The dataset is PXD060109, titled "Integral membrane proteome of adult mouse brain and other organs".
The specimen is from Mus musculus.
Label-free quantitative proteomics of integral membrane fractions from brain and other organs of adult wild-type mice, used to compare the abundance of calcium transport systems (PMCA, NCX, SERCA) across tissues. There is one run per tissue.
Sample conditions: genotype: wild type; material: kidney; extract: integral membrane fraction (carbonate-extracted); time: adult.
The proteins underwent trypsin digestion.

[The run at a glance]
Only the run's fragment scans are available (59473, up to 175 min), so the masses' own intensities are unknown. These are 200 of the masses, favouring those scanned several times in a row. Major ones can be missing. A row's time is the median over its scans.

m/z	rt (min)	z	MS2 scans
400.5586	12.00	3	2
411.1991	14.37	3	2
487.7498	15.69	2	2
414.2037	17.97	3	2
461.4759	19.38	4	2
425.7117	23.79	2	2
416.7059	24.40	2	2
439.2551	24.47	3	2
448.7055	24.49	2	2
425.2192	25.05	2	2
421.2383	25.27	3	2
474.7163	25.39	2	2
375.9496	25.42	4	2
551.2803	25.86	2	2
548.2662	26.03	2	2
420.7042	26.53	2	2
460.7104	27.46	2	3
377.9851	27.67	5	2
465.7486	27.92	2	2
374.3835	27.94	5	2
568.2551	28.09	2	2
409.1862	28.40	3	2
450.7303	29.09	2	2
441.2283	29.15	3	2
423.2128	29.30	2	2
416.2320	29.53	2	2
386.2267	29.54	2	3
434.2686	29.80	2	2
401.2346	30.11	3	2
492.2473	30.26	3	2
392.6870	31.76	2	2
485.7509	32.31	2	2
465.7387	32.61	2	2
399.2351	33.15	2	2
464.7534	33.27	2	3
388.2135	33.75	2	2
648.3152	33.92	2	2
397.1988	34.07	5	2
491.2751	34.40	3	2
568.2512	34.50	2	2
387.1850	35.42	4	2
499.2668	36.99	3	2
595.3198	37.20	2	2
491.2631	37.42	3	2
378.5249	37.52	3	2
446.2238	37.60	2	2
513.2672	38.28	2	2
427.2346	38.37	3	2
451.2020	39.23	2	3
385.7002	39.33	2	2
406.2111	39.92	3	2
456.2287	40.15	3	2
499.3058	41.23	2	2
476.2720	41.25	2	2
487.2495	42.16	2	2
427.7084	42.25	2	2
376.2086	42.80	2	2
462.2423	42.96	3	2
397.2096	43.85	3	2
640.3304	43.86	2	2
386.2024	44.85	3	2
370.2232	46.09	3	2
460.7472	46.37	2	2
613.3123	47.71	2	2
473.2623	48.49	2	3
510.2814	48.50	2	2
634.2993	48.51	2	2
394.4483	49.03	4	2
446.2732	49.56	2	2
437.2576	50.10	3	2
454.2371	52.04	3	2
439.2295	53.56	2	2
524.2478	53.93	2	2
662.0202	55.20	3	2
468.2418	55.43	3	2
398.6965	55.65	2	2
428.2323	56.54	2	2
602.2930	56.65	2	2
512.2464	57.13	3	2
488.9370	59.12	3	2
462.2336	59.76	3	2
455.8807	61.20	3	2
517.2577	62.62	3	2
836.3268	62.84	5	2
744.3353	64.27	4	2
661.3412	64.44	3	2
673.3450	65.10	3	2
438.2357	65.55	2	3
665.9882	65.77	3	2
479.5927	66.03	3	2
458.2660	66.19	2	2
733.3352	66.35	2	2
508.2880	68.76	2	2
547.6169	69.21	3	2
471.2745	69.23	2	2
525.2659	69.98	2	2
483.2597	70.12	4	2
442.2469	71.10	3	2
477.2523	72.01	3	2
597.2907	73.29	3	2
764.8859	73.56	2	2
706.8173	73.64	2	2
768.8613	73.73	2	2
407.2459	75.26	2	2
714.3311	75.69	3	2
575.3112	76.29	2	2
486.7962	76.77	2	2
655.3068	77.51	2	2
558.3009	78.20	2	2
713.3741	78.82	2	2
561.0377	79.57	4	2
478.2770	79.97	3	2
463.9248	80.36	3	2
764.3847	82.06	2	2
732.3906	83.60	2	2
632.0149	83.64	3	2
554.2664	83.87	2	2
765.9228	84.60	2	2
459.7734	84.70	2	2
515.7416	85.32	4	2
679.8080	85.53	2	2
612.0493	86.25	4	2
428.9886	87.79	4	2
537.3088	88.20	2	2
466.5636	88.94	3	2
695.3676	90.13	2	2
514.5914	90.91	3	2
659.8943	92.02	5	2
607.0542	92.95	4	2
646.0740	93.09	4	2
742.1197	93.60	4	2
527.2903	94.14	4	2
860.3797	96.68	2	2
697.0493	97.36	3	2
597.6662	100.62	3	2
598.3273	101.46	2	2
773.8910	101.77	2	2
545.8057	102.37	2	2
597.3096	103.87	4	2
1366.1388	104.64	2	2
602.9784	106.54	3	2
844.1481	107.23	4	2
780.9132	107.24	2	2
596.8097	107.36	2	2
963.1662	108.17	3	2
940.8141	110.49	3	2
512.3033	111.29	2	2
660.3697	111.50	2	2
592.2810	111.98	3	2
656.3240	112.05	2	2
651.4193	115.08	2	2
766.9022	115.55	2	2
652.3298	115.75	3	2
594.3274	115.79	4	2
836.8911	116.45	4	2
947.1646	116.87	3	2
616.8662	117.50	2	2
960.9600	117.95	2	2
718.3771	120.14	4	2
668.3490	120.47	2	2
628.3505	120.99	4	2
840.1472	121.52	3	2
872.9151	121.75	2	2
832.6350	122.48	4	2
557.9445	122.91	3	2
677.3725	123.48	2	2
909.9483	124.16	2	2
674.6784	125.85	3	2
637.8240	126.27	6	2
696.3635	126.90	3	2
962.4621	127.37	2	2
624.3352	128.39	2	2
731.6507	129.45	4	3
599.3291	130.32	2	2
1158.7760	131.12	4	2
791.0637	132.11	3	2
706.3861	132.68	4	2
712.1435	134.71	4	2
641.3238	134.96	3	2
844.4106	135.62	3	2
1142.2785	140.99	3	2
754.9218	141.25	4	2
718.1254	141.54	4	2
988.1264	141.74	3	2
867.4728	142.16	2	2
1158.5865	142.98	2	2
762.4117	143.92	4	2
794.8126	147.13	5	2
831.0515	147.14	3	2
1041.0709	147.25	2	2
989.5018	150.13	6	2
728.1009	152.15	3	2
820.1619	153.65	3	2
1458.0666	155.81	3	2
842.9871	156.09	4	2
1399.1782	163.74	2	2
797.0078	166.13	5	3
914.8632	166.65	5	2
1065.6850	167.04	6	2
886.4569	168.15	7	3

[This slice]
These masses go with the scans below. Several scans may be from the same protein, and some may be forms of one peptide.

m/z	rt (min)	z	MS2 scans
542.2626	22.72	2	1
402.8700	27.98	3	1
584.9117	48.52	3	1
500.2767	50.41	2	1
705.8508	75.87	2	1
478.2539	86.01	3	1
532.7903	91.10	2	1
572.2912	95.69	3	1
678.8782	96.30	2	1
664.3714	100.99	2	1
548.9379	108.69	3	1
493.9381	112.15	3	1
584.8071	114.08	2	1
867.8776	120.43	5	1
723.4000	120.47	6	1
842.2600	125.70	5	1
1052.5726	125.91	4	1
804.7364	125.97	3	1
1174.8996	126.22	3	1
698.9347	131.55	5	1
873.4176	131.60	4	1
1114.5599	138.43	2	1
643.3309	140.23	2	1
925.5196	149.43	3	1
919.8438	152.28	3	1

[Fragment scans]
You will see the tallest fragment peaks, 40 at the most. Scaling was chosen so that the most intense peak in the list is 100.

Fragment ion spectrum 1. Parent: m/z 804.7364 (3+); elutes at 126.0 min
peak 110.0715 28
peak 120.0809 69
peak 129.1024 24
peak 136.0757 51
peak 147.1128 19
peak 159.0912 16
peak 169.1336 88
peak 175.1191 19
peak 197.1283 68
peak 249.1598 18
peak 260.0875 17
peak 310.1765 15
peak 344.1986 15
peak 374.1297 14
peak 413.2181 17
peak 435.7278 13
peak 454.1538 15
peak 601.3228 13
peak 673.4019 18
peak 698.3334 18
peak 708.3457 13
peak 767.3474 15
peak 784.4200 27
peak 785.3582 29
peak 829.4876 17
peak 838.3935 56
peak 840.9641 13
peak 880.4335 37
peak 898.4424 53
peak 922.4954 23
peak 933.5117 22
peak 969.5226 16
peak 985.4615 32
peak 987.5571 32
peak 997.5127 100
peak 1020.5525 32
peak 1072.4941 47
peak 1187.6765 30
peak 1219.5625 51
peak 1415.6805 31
Fragment assignments:
mz,ion
110.07,H immonium
120.08,F immonium
129.10,y1-H2O
136.08,Y immonium
147.11,y1
169.13,int. VP-CO
197.13,int. VP
310.18,y2
344.20,int. PVF
698.33,b7
708.35,y12^2
767.35,b8-H2O
785.36,b8
838.39,y7
880.43,b9-H2O
898.44,b9
933.51,b10-CH4SO
969.52,a10
985.46,y8
997.51,b10
1072.49,y9
1219.56,y10
1415.68,y12
Candidate: M[Oxidation]ALTHGASLVPVFSFGENDLYK
Chance of being right: 90%
From: 2-acylglycerol O-acyltransferase 1 (Mogat1, Q91ZV4)

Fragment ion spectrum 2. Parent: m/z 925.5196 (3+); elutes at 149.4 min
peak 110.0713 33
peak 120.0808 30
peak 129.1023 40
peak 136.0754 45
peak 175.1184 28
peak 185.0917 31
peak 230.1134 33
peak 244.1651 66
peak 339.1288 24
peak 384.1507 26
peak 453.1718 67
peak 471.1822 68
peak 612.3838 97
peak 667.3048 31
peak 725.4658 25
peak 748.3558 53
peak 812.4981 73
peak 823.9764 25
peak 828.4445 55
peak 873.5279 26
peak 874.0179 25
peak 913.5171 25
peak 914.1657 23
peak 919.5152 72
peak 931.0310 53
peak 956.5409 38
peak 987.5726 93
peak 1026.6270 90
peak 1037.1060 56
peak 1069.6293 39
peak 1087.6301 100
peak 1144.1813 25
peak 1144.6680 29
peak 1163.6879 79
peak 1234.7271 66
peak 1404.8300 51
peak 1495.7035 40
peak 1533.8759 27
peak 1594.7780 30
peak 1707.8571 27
Fragment assignments:
mz,ion
110.07,H immonium
175.12,y1
230.11,b2
384.15,b4-NH3
471.18,b5-NH3
612.38,y5
725.47,y6
812.50,y7
823.98,y15^2
919.52,precursor-H2O^3
931.03,y17^2
987.57,y18^2
1026.63,y9
1037.11,y19^2
1087.63,y20^2
1144.18,y21^2
1163.69,y10
1234.73,y11
1404.83,y13
1533.88,y14
Candidate: QTGNSLTVLDVLEGLAHTISLPINLR
Chance of being right: 99%
From: von Willebrand factor A domain-containing protein 8 (Vwa8, Q8CC88)
Probable second peptide in the scan: YSNFDILRDELEVILKDVLQEPK [z=3] - y2 244.17, y7 828.44, y8 956.54, y9 1069.63, b12 1495.70, b13 1594.78, b14 1707.86

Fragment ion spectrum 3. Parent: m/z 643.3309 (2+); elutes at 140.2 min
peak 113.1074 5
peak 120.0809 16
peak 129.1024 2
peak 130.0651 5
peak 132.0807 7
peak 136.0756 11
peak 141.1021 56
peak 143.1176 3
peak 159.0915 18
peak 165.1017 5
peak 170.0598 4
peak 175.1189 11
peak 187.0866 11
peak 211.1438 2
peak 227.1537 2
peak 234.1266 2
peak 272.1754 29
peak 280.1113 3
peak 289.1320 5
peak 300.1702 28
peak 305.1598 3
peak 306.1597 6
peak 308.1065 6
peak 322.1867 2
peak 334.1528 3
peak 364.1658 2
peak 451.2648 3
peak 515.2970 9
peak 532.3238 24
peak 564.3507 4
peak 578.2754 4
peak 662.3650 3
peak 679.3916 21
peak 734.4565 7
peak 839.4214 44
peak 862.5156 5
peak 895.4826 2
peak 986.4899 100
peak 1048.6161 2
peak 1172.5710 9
Fragment assignments:
mz,ion
120.08,F immonium
159.09,W immonium
175.12,y1
211.14,int. PL
272.18,a2
280.11,int. FC[Carbamidomethyl]-CO
300.17,b2
305.16,y2-NH3
306.16,int. WF-CO
308.11,int. FC[Carbamidomethyl]
322.19,y2
334.15,int. WF
515.30,y4-NH3
532.32,y4
578.28,y8-NH3^2
662.37,y5-NH3
679.39,y5
839.42,y6
986.49,y7
1172.57,y8
Candidate: IWFC[Carbamidomethyl]FPLFR
Chance of being right: 99%
From: 2-acylglycerol O-acyltransferase 1 (Mogat1, Q91ZV4)
Probable second peptide in the scan: GLYQGFNVSVQGIIIYR [z=3] - y3 451.26, y4 564.35, y6 734.46, y7 862.52, y9 1048.62

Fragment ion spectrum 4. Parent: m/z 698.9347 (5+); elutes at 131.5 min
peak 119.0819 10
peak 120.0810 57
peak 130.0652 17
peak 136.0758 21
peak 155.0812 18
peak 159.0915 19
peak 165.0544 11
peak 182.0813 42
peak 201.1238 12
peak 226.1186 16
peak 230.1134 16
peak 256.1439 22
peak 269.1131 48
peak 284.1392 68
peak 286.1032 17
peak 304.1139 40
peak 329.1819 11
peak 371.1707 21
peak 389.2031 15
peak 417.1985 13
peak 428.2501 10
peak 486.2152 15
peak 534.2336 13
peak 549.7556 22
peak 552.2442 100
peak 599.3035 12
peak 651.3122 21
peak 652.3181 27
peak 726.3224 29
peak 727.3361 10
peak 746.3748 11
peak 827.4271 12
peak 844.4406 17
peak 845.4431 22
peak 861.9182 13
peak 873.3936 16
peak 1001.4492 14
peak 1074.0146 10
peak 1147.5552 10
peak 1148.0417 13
Fragment assignments:
mz,ion
120.08,F immonium
136.08,Y immonium
226.12,int. PGA
230.11,b2
549.76,y10^2
726.32,y6
727.34,b7
746.37,y20^3
873.39,y7
1001.45,y9
1074.01,b19^2
1147.56,b20^2
Candidate: TQDLDPGHNYIFGFHPHGIFVPGAFGNFC[Carbamidomethyl]TK
Chance of being right: 90%
From: 2-acylglycerol O-acyltransferase 1 (Mogat1, Q91ZV4)
Probable second peptide in the scan: STDISLQVPWSY [z=2] - y1 182.08, y2 269.11, b3 304.11, b4 417.20, y4 552.24, y5 651.31, b8 844.44

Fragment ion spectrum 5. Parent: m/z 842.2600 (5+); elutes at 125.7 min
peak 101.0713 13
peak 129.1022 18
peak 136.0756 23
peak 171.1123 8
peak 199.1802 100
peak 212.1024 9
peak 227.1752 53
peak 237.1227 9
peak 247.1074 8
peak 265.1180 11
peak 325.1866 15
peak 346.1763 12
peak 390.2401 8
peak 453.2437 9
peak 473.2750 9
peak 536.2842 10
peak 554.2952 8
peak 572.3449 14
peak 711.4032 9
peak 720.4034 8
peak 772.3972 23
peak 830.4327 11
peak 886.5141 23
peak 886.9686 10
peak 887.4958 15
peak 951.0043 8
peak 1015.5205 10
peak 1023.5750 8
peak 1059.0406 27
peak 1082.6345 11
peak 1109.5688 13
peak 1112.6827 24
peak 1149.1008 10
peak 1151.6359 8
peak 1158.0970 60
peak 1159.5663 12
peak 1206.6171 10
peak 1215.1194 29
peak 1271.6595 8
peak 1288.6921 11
Fragment assignments:
mz,ion
101.07,Q immonium
129.10,y1-H2O
136.08,Y immonium
199.18,a2
212.10,int. NP
227.18,b2
237.12,int. YT-CO
247.11,int. YT-H2O
265.12,int. YT
325.19,int. PVQ
390.24,b3
453.24,int. PVQQ
473.28,b4-H2O
554.30,int. PVQQT
572.34,b5-H2O
772.40,y19^3
830.43,y13^2
886.97,y14^2
951.00,y15^2
1015.52,y16^2
1023.58,y8
1059.04,y17^2
1109.57,y18^2
1112.68,b10
1149.10,y19-H2O^2
1151.64,y9
1158.10,y19^2
1206.62,y20-NH3^2
1215.12,y20^2
1271.66,y21^2
1288.69,y10
Candidate: LIYTVVGRPIPVQQTLNPTSEQIEELHQTYLEELKK
Chance of being right: 90%
From: 2-acylglycerol O-acyltransferase 1 (Mogat1, Q91ZV4)

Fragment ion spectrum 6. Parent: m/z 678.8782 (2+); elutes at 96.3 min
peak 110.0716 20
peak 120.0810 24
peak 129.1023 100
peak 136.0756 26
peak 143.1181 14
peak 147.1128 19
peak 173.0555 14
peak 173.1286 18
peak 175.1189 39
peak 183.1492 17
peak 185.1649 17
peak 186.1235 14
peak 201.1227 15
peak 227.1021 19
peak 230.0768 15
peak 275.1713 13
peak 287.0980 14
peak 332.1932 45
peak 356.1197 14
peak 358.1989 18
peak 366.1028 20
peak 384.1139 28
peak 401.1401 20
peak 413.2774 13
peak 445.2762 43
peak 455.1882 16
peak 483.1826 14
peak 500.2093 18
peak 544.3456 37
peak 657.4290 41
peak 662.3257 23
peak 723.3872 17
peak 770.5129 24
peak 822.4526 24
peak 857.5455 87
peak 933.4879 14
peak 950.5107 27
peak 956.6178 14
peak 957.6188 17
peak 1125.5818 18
Fragment assignments:
mz,ion
129.10,y1-H2O
147.11,y1
173.06,b2
201.12,y2-NH3
230.08,b3
275.17,y3
287.10,b4
332.19,y4
384.11,b5-NH3
401.14,b5
413.28,int. VSII
445.28,y5
483.18,b6-NH3
500.21,b6
544.35,y6
657.43,y7
770.51,y8
857.55,y9
956.62,y10
957.62,y10 iso1
Candidate: DGGGNVSIIVLGGAK
Chance of being right: 99%
From: 2-acylglycerol O-acyltransferase 1 (Mogat1, Q91ZV4)

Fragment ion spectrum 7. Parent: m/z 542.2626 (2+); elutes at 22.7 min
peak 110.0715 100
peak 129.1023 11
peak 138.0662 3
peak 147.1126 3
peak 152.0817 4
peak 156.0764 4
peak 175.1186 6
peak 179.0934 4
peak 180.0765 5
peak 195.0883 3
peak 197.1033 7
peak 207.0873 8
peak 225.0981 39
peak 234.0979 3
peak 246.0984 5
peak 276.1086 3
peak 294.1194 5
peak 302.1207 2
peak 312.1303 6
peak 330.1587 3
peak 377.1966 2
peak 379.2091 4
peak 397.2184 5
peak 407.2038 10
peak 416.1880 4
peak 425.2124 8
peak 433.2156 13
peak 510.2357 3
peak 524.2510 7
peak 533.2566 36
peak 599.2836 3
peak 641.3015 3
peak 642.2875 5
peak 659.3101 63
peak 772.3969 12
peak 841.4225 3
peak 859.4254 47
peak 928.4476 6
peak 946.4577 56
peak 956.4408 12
Fragment assignments:
mz,ion
110.07,H immonium
175.12,y1
197.10,a2
207.09,b2-H2O
225.10,b2
294.12,b3-H2O
312.13,b3
330.16,y7^2
397.22,a4
407.20,b4-H2O
416.19,y5-NH3
425.21,b4
433.22,y5
533.26,precursor-H2O^2
641.30,y7-H2O
642.29,y7-NH3
659.31,y7
772.40,y8
841.42,y9-H2O
859.43,y9
928.45,y10-H2O
946.46,y10
Candidate: HSSLPEGGGSR
Chance of being right: 99%
From: Sodium/nucleoside cotransporter 1 (Slc28a1, E9PXX9)

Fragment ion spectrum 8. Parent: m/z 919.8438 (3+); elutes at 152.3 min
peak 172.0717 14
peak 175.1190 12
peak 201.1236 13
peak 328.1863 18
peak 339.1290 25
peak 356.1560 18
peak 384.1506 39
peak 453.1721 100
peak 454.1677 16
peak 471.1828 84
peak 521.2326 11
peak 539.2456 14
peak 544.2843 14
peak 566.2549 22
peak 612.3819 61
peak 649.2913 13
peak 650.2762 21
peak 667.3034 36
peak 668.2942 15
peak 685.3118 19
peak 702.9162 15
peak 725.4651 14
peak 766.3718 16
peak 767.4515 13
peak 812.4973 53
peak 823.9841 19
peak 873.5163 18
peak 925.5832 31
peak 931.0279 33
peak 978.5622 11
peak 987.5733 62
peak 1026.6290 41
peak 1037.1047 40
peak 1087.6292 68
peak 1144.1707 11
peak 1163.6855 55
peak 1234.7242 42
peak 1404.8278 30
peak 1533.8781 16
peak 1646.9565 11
Against scan 2, this peptide measures about 17.03 Da lighter. The peaks in common include that scan's y13, y14, y15^2, y17^2, y18^2, y19^2, y20^2 and y21^2.
Fragment assignments:
mz,ion
172.07,int. GN
175.12,y1
201.12,int. SL
328.19,int. VLD
356.16,a4
384.15,b4
453.17,b5-H2O
471.18,b5
566.25,b6-H2O
612.38,y5
667.30,b7-H2O
668.29,b7-NH3
685.31,b7
702.92,y13^2
725.47,y6
766.37,b8-H2O
812.50,y7
823.98,y15^2
873.52,y16^2
925.58,y8
931.03,y17^2
978.56,y18-H2O^2
987.57,y18^2
1026.63,y9
1037.10,y19^2
1087.63,y20^2
1144.17,y21^2
1163.69,y10
1234.72,y11
1404.83,y13
1533.88,y14
1646.96,y15
Candidate: [Gln->pyro-Glu]-QTGNSLTVLDVLEGLAHTISLPINLR
Chance of being right: 99%
From: von Willebrand factor A domain-containing protein 8 (Vwa8, Q8CC88)

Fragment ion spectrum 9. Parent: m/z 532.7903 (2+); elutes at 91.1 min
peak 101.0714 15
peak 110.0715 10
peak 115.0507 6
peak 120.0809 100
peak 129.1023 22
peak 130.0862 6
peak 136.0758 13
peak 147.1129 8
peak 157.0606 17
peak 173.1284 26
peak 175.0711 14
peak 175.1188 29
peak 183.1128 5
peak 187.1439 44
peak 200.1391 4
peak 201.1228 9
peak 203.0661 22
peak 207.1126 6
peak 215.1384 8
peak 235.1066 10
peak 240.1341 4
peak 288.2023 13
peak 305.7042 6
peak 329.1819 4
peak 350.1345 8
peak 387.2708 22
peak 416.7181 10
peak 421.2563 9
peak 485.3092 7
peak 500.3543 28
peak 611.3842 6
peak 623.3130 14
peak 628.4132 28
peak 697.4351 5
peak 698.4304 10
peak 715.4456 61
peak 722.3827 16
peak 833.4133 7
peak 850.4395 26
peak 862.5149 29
Fragment assignments:
mz,ion
101.07,Q immonium
120.08,F immonium
175.07,a2
175.12,y1
203.07,b2
207.11,int. FS-CO
235.11,int. FS
288.20,y2
329.18,int. SQI
350.13,b3
387.27,y3
500.35,y4
611.38,y5-NH3
628.41,y5
697.44,y6-H2O
715.45,y6
862.51,y7
Candidate: SDFSQIVLR
Chance of being right: 99%
From: Sodium/nucleoside cotransporter 1 (Slc28a1, E9PXX9)

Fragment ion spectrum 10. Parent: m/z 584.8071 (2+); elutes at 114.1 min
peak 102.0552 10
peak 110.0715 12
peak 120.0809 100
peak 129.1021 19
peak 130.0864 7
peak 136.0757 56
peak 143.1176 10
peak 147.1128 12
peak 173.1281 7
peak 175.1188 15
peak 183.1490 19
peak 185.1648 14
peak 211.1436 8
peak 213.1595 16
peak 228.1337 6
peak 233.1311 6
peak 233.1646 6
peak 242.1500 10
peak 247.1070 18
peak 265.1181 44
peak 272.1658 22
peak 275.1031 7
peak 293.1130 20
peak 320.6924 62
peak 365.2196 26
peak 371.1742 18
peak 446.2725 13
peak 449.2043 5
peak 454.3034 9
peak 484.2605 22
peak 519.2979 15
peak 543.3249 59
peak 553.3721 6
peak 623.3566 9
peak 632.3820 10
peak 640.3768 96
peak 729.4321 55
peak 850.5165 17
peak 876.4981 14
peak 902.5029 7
Fragment assignments:
mz,ion
102.06,a1
120.08,F immonium
129.10,y1-H2O
130.09,y1-NH3
136.08,Y immonium
147.11,y1
183.15,int. PI-CO
211.14,int. PI
265.12,a2
275.10,b2-H2O
293.11,b2
365.22,y6^2
371.17,int. PIC[Carbamidomethyl]
484.26,int. PIC[Carbamidomethyl]L
519.30,y4
632.38,y5
729.43,y6
876.50,y7
Candidate: EYFPIC[Carbamidomethyl]LVK
Chance of being right: 99%
From: 2-acylglycerol O-acyltransferase 1 (Mogat1, Q91ZV4)
Probable second peptide in the scan: VLIQVGYEPLPPTIGR [z=3] - y1 175.12, b2 213.16, y4 446.27, b4 454.30, y5 543.32, b5 553.37, y6 640.38, y8 850.52, b8 902.50

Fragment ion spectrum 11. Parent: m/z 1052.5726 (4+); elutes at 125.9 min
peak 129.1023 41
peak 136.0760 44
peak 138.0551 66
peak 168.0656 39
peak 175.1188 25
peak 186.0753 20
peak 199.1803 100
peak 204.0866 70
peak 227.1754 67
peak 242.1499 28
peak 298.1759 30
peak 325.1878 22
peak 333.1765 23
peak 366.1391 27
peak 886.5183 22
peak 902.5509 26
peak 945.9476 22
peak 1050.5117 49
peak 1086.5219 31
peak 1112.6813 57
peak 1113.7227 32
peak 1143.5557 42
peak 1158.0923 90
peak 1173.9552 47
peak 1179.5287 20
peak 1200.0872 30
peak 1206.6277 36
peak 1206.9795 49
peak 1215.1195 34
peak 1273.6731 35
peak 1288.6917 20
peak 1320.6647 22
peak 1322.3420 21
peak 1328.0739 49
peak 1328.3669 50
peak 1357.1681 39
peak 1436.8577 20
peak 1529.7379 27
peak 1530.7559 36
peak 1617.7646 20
The same neutral mass as scan 5, at another charge and at about the same time. The peaks in common include scan 5's b2, b10, y10, y19^2 and y20^2.
Fragment assignments:
mz,ion
129.10,y1-H2O
136.08,Y immonium
199.18,a2
227.18,b2
325.19,int. PVQ
902.55,b8
1050.51,y17-NH3^2
1112.68,b10
1158.09,y19^2
1206.63,y31^3
1215.12,y20^2
1288.69,y10
1436.86,b13
Candidate: LIYTVVGRPIPVQQTLNPTSEQIEELHQTYLEELKK
Chance of being right: 60%
From: 2-acylglycerol O-acyltransferase 1 (Mogat1, Q91ZV4), if the peptide is right

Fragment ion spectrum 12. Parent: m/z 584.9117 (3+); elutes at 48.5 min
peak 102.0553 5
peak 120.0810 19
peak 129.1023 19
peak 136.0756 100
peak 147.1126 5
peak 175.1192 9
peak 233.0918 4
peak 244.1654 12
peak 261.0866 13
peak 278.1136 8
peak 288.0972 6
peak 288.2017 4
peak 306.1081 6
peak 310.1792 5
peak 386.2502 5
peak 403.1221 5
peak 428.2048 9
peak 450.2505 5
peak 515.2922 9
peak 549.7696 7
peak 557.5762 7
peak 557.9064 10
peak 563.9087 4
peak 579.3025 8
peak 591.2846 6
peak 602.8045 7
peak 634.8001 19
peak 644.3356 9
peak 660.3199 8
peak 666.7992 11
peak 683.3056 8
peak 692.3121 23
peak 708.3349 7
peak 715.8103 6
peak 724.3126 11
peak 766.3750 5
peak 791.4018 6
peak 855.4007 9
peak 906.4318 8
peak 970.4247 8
Fragment assignments: no ion series assigned
Candidate: no peptide assigned

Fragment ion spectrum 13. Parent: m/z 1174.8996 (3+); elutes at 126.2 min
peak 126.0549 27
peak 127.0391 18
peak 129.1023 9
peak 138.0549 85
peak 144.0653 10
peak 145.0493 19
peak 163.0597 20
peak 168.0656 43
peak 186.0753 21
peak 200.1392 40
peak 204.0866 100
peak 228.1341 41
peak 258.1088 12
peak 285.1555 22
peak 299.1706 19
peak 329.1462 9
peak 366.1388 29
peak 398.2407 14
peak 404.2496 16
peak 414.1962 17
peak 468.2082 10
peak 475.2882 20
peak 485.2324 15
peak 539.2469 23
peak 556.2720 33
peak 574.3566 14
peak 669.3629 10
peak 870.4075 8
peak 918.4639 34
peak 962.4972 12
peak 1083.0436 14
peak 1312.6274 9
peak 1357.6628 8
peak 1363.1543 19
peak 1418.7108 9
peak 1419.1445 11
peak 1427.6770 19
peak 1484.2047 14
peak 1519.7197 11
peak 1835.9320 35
Fragment assignments:
mz,ion
129.10,y1-H2O
200.14,a2
228.13,b2
258.11,int. ADA
299.17,b3
329.15,int. ADAA
404.25,y4
414.20,b4
468.21,b5-NH3
475.29,y5
485.23,b5
539.25,b6-NH3
556.27,b6
574.36,y6
669.36,b7
918.46,y16^2
962.50,y9
1083.04,y19^2
1312.63,y23^2
1363.15,y24^2
1419.14,y25-NH3^2
1427.68,y25^2
1484.20,y26^2
1519.72,y27^2
1835.93,y16
Candidate: NLADAAIETNTEDSLEPELENYKC[Carbamidomethyl]EVVAGSLK
Chance of being right: 90%
From: von Willebrand factor A domain-containing protein 8 (Vwa8, Q8CC88)

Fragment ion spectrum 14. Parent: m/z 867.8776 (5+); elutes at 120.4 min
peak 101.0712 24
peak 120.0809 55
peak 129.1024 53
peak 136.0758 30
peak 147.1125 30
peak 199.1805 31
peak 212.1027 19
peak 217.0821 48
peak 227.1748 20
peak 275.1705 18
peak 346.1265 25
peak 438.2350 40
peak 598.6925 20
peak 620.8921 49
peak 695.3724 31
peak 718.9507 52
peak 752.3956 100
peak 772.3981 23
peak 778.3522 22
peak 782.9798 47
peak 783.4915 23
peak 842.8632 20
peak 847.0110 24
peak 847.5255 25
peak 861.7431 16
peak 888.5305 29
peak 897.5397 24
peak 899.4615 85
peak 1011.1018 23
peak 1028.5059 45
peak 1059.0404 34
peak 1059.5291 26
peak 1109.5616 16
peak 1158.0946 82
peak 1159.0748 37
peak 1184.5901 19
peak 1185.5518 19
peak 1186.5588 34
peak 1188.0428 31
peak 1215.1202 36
Against scan 5, the neutral mass is about 128.09 Da heavier. The peaks in common include that scan's y17^2, y18^2, y19^2, y19^3 and y20^2.
Fragment assignments:
mz,ion
101.07,Q immonium
129.10,y1-H2O
136.08,Y immonium
147.11,y1
598.69,b16^3
620.89,b11^2
718.95,b13^2
772.40,y19^3
782.98,b14^2
847.01,b15^2
888.53,b16-H2O^2
897.54,b16^2
1011.10,b18^2
1059.04,y17^2
1109.56,y18^2
1158.09,y19^2
1215.12,y20^2
Candidate: KLIYTVVGRPIPVQQTLNPTSEQIEELHQTYLEELKK
Chance of being right: 90%
From: 2-acylglycerol O-acyltransferase 1 (Mogat1, Q91ZV4)

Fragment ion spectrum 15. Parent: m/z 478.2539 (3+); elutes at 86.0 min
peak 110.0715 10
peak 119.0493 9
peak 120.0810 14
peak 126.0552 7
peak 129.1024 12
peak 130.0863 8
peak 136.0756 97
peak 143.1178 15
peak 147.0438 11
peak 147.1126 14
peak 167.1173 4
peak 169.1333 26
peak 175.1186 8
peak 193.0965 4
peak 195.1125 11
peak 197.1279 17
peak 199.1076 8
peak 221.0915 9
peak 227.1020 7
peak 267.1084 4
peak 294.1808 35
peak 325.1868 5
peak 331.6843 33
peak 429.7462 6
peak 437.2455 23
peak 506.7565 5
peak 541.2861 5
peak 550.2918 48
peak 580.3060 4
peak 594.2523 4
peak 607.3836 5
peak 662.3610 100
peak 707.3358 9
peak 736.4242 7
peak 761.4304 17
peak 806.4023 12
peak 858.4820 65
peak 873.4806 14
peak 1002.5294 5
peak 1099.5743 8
Fragment assignments:
mz,ion
110.07,H immonium
120.08,F immonium
129.10,y1-H2O
130.09,y1-NH3
136.08,Y immonium
147.11,y1
193.10,a2
197.13,y3^2
199.11,int. PE-CO
221.09,b2
227.10,int. PE
267.11,int. EH
294.18,y2
437.25,y7^2
541.29,y9-H2O^2
550.29,y9^2
594.25,int. PEHET
607.38,y5
707.34,int. PEHETL
736.42,y6
873.48,y7
1002.53,y8
1099.57,y9
Candidate: YGIPEHETLVFK
Chance of being right: 99%
From: 2-acylglycerol O-acyltransferase 1 (Mogat1, Q91ZV4)

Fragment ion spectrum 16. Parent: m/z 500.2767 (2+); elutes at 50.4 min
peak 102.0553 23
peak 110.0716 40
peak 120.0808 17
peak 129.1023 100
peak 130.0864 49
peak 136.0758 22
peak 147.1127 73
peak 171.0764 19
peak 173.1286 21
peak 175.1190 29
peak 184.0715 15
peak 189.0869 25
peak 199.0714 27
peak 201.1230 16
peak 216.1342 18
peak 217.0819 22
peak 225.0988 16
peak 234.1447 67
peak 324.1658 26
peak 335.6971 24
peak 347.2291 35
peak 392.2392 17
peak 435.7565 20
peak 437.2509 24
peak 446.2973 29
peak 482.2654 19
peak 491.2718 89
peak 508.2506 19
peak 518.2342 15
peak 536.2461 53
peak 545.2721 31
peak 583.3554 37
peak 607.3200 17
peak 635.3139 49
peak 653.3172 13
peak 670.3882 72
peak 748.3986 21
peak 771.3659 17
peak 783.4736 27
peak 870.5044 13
Fragment assignments:
mz,ion
102.06,a1
110.07,H immonium
129.10,y1-H2O
130.09,y1-NH3
147.11,y1
173.13,int. SL-CO
189.09,a2
199.07,b2-H2O
201.12,int. SL
216.13,y2-H2O
217.08,b2
225.10,int. SH
234.14,y2
324.17,int. SHV
335.70,y6^2
347.23,y3
392.24,y7^2
435.76,y8^2
437.25,int. LSHV
446.30,y4
491.27,precursor-H2O^2
536.25,b5-H2O
583.36,y5
635.31,b6-H2O
670.39,y6
748.40,b7-H2O
783.47,y7
870.50,y8
Candidate: ESLSHVLSK
Chance of being right: 99%
From: 2-acylglycerol O-acyltransferase 1 (Mogat1, Q91ZV4)

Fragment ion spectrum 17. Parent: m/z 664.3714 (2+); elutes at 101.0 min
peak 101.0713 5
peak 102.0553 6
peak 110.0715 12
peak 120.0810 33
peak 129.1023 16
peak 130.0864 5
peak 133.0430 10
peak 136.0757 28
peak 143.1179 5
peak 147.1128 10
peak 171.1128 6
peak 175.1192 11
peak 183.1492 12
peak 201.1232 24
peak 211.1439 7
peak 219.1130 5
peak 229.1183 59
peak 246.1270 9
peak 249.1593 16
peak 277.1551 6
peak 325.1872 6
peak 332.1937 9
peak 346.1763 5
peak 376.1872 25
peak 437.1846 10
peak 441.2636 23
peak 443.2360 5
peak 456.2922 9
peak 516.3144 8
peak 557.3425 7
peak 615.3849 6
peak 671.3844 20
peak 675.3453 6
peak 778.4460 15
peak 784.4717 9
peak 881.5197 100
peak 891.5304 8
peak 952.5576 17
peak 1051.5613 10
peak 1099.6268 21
Fragment assignments:
mz,ion
102.06,E immonium
120.08,F immonium
175.12,y1
183.15,int. PL-CO
201.12,a2
211.14,int. PL
219.11,int. FA
229.12,b2
325.19,int. PLN
376.19,b3
441.26,y8^2
456.29,y4
557.34,y5
671.38,y6
784.47,y7
881.52,y8
952.56,y9
1099.63,y10
Candidate: VEFAPLNTPLAR
Chance of being right: 99%
From: 2-acylglycerol O-acyltransferase 1 (Mogat1, Q91ZV4)

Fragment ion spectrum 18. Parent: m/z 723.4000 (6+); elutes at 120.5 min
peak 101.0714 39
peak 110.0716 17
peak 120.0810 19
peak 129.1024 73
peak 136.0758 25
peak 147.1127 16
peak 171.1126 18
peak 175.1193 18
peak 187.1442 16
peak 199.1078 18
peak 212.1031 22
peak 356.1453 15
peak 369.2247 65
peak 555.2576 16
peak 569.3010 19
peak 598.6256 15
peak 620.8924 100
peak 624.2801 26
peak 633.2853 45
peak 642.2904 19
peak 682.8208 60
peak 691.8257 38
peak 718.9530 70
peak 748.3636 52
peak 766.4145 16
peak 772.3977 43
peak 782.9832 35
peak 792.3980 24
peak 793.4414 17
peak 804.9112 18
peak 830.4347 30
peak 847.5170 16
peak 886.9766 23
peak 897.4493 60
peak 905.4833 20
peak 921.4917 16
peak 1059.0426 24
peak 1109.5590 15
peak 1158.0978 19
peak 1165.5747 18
Same neutral mass as scan 14, in a different charge state and at about the same time. Recurring here: scan 14's b11^2, b13^2, b14^2, y1, y17^2, y18^2, y19^2 and y19^3.
Fragment assignments:
mz,ion
101.07,Q immonium
110.07,H immonium
129.10,y1-H2O
136.08,Y immonium
147.11,y1
620.89,b11^2
718.95,b13^2
772.40,y19^3
782.98,b14^2
830.43,y13^2
886.98,y14^2
1059.04,y17^2
1109.56,y18^2
1158.10,y19^2
Candidate: KLIYTVVGRPIPVQQTLNPTSEQIEELHQTYLEELKK
Chance of being right: 90%
From: 2-acylglycerol O-acyltransferase 1 (Mogat1, Q91ZV4)

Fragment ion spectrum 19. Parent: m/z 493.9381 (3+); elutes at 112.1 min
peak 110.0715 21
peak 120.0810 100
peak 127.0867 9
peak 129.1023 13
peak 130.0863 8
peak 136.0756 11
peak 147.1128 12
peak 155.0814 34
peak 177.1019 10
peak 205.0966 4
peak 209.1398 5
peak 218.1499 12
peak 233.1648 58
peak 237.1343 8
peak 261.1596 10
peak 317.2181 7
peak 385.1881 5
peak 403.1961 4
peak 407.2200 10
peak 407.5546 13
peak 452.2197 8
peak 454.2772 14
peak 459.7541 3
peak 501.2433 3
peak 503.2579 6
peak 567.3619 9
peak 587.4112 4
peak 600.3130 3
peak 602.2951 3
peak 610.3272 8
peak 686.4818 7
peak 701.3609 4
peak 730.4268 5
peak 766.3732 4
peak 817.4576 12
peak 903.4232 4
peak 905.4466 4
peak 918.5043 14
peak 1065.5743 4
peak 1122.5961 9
Fragment assignments:
mz,ion
110.07,H immonium
120.08,F immonium
127.09,int. PG-CO
129.10,y1-H2O
130.09,y1-NH3
136.08,Y immonium
147.11,y1
155.08,int. PG
177.10,int. GF-CO
205.10,int. GF
209.14,int. HV-CO
218.15,y2
233.16,a2
237.13,int. HV
261.16,b2
317.22,y3
403.20,int. PGFT
407.22,y11^3
407.55,y11^3 iso1
454.28,y4
459.75,y8^2
501.24,int. SYLH
567.36,y5
610.33,y11^2
730.43,y6
817.46,y7
918.50,y8
1065.57,y9
1122.60,y10
Candidate: LFPGFTSYLHVAK
Chance of being right: 99%
From: 2-acylglycerol O-acyltransferase 1 (Mogat1, Q91ZV4)

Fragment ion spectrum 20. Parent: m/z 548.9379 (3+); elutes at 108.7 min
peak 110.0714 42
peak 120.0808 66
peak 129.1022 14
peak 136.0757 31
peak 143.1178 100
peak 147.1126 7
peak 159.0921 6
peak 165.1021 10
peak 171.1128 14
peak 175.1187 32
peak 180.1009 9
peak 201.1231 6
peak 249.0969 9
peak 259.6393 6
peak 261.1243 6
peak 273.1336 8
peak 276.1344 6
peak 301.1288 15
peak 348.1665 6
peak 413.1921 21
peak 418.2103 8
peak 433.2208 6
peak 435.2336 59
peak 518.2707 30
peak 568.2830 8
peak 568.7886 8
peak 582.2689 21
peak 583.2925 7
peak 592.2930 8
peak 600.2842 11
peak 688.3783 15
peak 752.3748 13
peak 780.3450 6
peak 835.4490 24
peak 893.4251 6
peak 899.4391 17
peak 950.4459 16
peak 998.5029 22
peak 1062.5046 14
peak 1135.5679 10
Fragment assignments:
mz,ion
110.07,H immonium
120.08,F immonium
136.08,Y immonium
143.12,a2
171.11,b2
175.12,y1
261.12,int. IM[Oxidation]
273.13,int. HY-CO
276.13,int. FQ
301.13,int. HY
413.19,int. FQH
418.21,y3-NH3
435.23,y3
518.27,y4-CH4SO
568.28,y9-CH4SO^2
568.79,y9-CH4SO^2 iso1
582.27,y4
583.29,b5
600.28,y9^2
688.38,y6-CH4SO
752.37,y6
835.45,y7-CH4SO
893.43,b7
899.44,y7
950.45,b8
998.50,y8-CH4SO
1062.50,y8
1135.57,y9-CH4SO
Candidate: GIFQHYFGIM[Oxidation]PYR
Chance of being right: 99%
From: 2-acylglycerol O-acyltransferase 1 (Mogat1, Q91ZV4)

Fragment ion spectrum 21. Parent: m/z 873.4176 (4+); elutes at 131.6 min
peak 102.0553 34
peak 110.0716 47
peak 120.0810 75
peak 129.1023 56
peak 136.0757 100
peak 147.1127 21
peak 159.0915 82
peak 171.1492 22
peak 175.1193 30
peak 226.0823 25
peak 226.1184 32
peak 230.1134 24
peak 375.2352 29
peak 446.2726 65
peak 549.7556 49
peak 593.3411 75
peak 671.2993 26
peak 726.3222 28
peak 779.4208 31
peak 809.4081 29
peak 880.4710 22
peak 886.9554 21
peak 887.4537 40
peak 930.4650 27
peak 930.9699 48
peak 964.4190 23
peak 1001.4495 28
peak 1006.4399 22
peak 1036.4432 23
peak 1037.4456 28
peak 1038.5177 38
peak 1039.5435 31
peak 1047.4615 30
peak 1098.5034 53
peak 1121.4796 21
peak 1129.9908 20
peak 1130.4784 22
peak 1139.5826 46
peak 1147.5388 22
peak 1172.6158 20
The same neutral mass as scan 4, at another charge and at about the same time. Recurring here: scan 4's b2, b20^2, y6, y9 and y10^2.
Fragment assignments:
mz,ion
110.07,H immonium
120.08,F immonium
129.10,y1-H2O
136.08,Y immonium
147.11,y1
226.12,int. PGA
230.11,b2
549.76,y10^2
726.32,y6
1001.45,y9
1098.50,y10
1147.54,b20^2
Candidate: TQDLDPGHNYIFGFHPHGIFVPGAFGNFC[Carbamidomethyl]TK
Chance of being right: 60%
From: 2-acylglycerol O-acyltransferase 1 (Mogat1, Q91ZV4), if the peptide is right
Probable second peptide in the scan: MTVAHMWFDNQIHEADTTENQSGVSFDKTSATWFALSR [z=5] - y1 175.12, y3 375.24, y4 446.27, y5 593.34, b6 671.30, y6 779.42, y7 880.47, y10 1139.58

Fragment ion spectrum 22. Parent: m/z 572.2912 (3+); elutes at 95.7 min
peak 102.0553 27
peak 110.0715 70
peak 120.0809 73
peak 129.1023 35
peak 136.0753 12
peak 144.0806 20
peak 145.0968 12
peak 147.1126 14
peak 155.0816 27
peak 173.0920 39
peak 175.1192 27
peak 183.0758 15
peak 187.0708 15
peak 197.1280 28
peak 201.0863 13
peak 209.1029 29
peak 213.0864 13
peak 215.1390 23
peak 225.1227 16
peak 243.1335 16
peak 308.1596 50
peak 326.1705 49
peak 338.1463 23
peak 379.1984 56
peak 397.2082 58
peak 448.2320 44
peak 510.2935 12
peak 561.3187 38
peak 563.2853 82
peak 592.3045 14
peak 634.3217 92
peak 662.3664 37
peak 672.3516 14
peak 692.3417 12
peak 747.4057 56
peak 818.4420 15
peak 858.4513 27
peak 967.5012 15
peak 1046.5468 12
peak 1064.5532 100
Fragment assignments:
mz,ion
102.06,a1
110.07,H immonium
120.08,F immonium
155.08,int. PG
173.09,a2
175.12,y1
183.08,b2-H2O
197.13,int. TL-H2O
201.09,b2
209.10,int. AH
215.14,int. TL
225.12,int. LE-H2O
243.13,int. LE
338.15,int. EAH
448.23,y3
561.32,y4
592.30,y10-H2O^2
634.32,b12^2
662.37,y5
692.34,y12-H2O^2
967.50,y8
1046.55,y9-H2O
1064.55,y9
Candidate: EALEAHPGTFTLC[Carbamidomethyl]IR
Chance of being right: 99%
From: 2-acylglycerol O-acyltransferase 1 (Mogat1, Q91ZV4)

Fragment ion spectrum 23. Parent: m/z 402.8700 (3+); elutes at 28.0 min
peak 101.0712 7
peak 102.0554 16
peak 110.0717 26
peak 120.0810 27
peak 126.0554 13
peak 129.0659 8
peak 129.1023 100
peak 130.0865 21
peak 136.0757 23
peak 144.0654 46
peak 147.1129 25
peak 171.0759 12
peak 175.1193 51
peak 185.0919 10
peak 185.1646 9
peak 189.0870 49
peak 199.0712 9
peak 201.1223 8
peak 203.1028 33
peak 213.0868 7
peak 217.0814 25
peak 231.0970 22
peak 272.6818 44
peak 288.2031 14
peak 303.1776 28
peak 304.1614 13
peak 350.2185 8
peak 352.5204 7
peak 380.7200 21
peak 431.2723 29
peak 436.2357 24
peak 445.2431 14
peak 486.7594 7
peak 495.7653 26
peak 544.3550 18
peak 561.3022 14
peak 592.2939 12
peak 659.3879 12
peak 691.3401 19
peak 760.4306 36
Fragment assignments:
mz,ion
101.07,Q immonium
102.06,E immonium
175.12,y1
185.09,int. TT-H2O
189.09,a2
199.07,b2-H2O
203.10,int. TT
213.09,int. TE-H2O
217.08,b2
231.10,int. TE
272.68,y4^2
303.18,y2
380.72,y6^2
431.27,y3
436.24,y7-H2O^2
445.24,y7^2
486.76,y8-H2O^2
495.77,y8^2
544.36,y4
659.39,y5
760.43,y6
Candidate: DTTETDLKQR
Chance of being right: 99%
From: von Willebrand factor A domain-containing protein 8 (Vwa8, Q8CC88)

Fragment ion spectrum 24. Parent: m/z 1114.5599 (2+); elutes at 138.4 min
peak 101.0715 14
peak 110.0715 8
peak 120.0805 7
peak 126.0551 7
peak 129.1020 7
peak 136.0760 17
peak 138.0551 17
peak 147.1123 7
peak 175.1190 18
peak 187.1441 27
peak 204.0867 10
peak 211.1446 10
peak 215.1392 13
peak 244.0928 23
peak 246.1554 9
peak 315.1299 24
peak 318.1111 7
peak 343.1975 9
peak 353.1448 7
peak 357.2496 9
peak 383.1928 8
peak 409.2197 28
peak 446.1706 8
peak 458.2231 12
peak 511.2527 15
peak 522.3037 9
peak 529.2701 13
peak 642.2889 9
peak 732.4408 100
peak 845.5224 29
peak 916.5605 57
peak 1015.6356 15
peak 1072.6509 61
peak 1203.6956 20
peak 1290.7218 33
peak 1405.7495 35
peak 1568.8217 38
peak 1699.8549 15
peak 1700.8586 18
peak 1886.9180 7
Fragment assignments:
mz,ion
101.07,Q immonium
136.08,Y immonium
175.12,y1
187.14,a2
211.14,int. LP
215.14,b2
244.09,int. QD
246.16,y2
315.13,int. QDA
318.11,int. DAM
343.20,b3
409.22,y3
446.17,int. QDAM
458.22,b4
511.25,b5-H2O
522.30,y4
642.29,b6-H2O
732.44,y6
845.52,y7
916.56,y8
1015.64,y9
1072.65,y10
1203.70,y11
1290.72,y12
1405.75,y13
1568.82,y14
1699.85,y15
1700.86,y15 iso1
Candidate: TIQDAMYDSMGVALPLIYAR
Chance of being right: 99%
From: 2-acylglycerol O-acyltransferase 1 (Mogat1, Q91ZV4)

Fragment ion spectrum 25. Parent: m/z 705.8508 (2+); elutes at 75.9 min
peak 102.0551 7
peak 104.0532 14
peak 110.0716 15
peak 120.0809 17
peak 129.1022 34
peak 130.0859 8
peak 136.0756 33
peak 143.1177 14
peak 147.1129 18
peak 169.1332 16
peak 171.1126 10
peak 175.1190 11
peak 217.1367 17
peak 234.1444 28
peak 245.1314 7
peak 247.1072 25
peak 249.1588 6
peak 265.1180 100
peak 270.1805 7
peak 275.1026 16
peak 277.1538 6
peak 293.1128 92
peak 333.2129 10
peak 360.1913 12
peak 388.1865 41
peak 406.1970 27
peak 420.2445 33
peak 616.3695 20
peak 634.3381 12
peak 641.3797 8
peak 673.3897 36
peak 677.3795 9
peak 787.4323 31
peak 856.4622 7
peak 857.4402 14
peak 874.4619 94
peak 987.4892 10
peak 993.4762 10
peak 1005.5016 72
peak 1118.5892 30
Fragment assignments:
mz,ion
102.06,a1
104.05,M immonium
129.10,y1-H2O
130.09,y1-NH3
136.08,Y immonium
147.11,y1
217.14,int. LM-CO
234.14,y2
245.13,int. LM
249.16,int. YL-CO
265.12,a2
275.10,b2-H2O
277.15,int. YL
293.11,b2
333.21,y3
388.19,b3-H2O
406.20,b3
420.24,y4
616.37,y6
673.39,y7
787.43,y8
857.44,y9-NH3
874.46,y9
987.49,y10-H2O
1005.50,y10
1118.59,y11
Candidate: EYLMSNGPVSVSK
Chance of being right: 99%
From: 2-acylglycerol O-acyltransferase 1 (Mogat1, Q91ZV4)

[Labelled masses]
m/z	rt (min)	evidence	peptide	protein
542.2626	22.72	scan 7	HSSLPEGGGSR	Slc28a1
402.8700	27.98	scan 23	DTTETDLKQR	Vwa8
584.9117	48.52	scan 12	not assigned	-
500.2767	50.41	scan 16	ESLSHVLSK	Mogat1
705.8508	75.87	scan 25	EYLMSNGPVSVSK	Mogat1
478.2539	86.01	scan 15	YGIPEHETLVFK	Mogat1
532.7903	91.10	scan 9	SDFSQIVLR	Slc28a1
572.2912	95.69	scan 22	EALEAHPGTFTLC[Carbamidomethyl]IR	Mogat1
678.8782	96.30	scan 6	DGGGNVSIIVLGGAK	Mogat1
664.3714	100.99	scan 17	VEFAPLNTPLAR	Mogat1
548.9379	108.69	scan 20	GIFQHYFGIM[Oxidation]PYR	Mogat1
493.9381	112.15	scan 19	LFPGFTSYLHVAK	Mogat1
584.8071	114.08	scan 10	EYFPIC[Carbamidomethyl]LVK	Mogat1
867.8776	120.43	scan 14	KLIYTVVGRPIPVQQTLNPTSEQIEELHQTYLEELKK	Mogat1
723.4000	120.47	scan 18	KLIYTVVGRPIPVQQTLNPTSEQIEELHQTYLEELKK	Mogat1
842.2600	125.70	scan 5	LIYTVVGRPIPVQQTLNPTSEQIEELHQTYLEELKK	Mogat1
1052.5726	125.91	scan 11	LIYTVVGRPIPVQQTLNPTSEQIEELHQTYLEELKK (uncertain)	Mogat1, if the peptide is right
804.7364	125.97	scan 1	M[Oxidation]ALTHGASLVPVFSFGENDLYK	Mogat1
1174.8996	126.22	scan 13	NLADAAIETNTEDSLEPELENYKC[Carbamidomethyl]EVVAGSLK	Vwa8
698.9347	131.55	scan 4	TQDLDPGHNYIFGFHPHGIFVPGAFGNFC[Carbamidomethyl]TK	Mogat1
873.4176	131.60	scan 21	TQDLDPGHNYIFGFHPHGIFVPGAFGNFC[Carbamidomethyl]TK (uncertain)	Mogat1, if the peptide is right
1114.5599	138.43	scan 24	TIQDAMYDSMGVALPLIYAR	Mogat1
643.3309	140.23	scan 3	IWFC[Carbamidomethyl]FPLFR	Mogat1
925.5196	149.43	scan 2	QTGNSLTVLDVLEGLAHTISLPINLR	Vwa8
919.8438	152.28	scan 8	[Gln->pyro-Glu]-QTGNSLTVLDVLEGLAHTISLPINLR	Vwa8

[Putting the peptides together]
- Scans 1, 3, 4, 5, 6, 10, 14, 15, 16, 17, 18, 19, 20, 22, 24 and 25: 15 peptides of 2-acylglycerol O-acyltransferase 1 (Mogat1, Q91ZV4). These scans cover residues 3-14, 86-125, 132-205, 213-234, 246-315 and 324-335 of its 335 residues. Scans 11 and 21 may belong here too.
- Scans 2, 8, 13 and 23: 3 peptides of von Willebrand factor A domain-containing protein 8 (Vwa8, Q8CC88). These scans cover residues 138-147, 700-731 and 1244-1269 of its 1905 residues.
- Scans 7 and 9: 2 peptides of Sodium/nucleoside cotransporter 1 (Slc28a1, E9PXX9). These scans cover residues 41-51 and 563-571 of its 648 residues.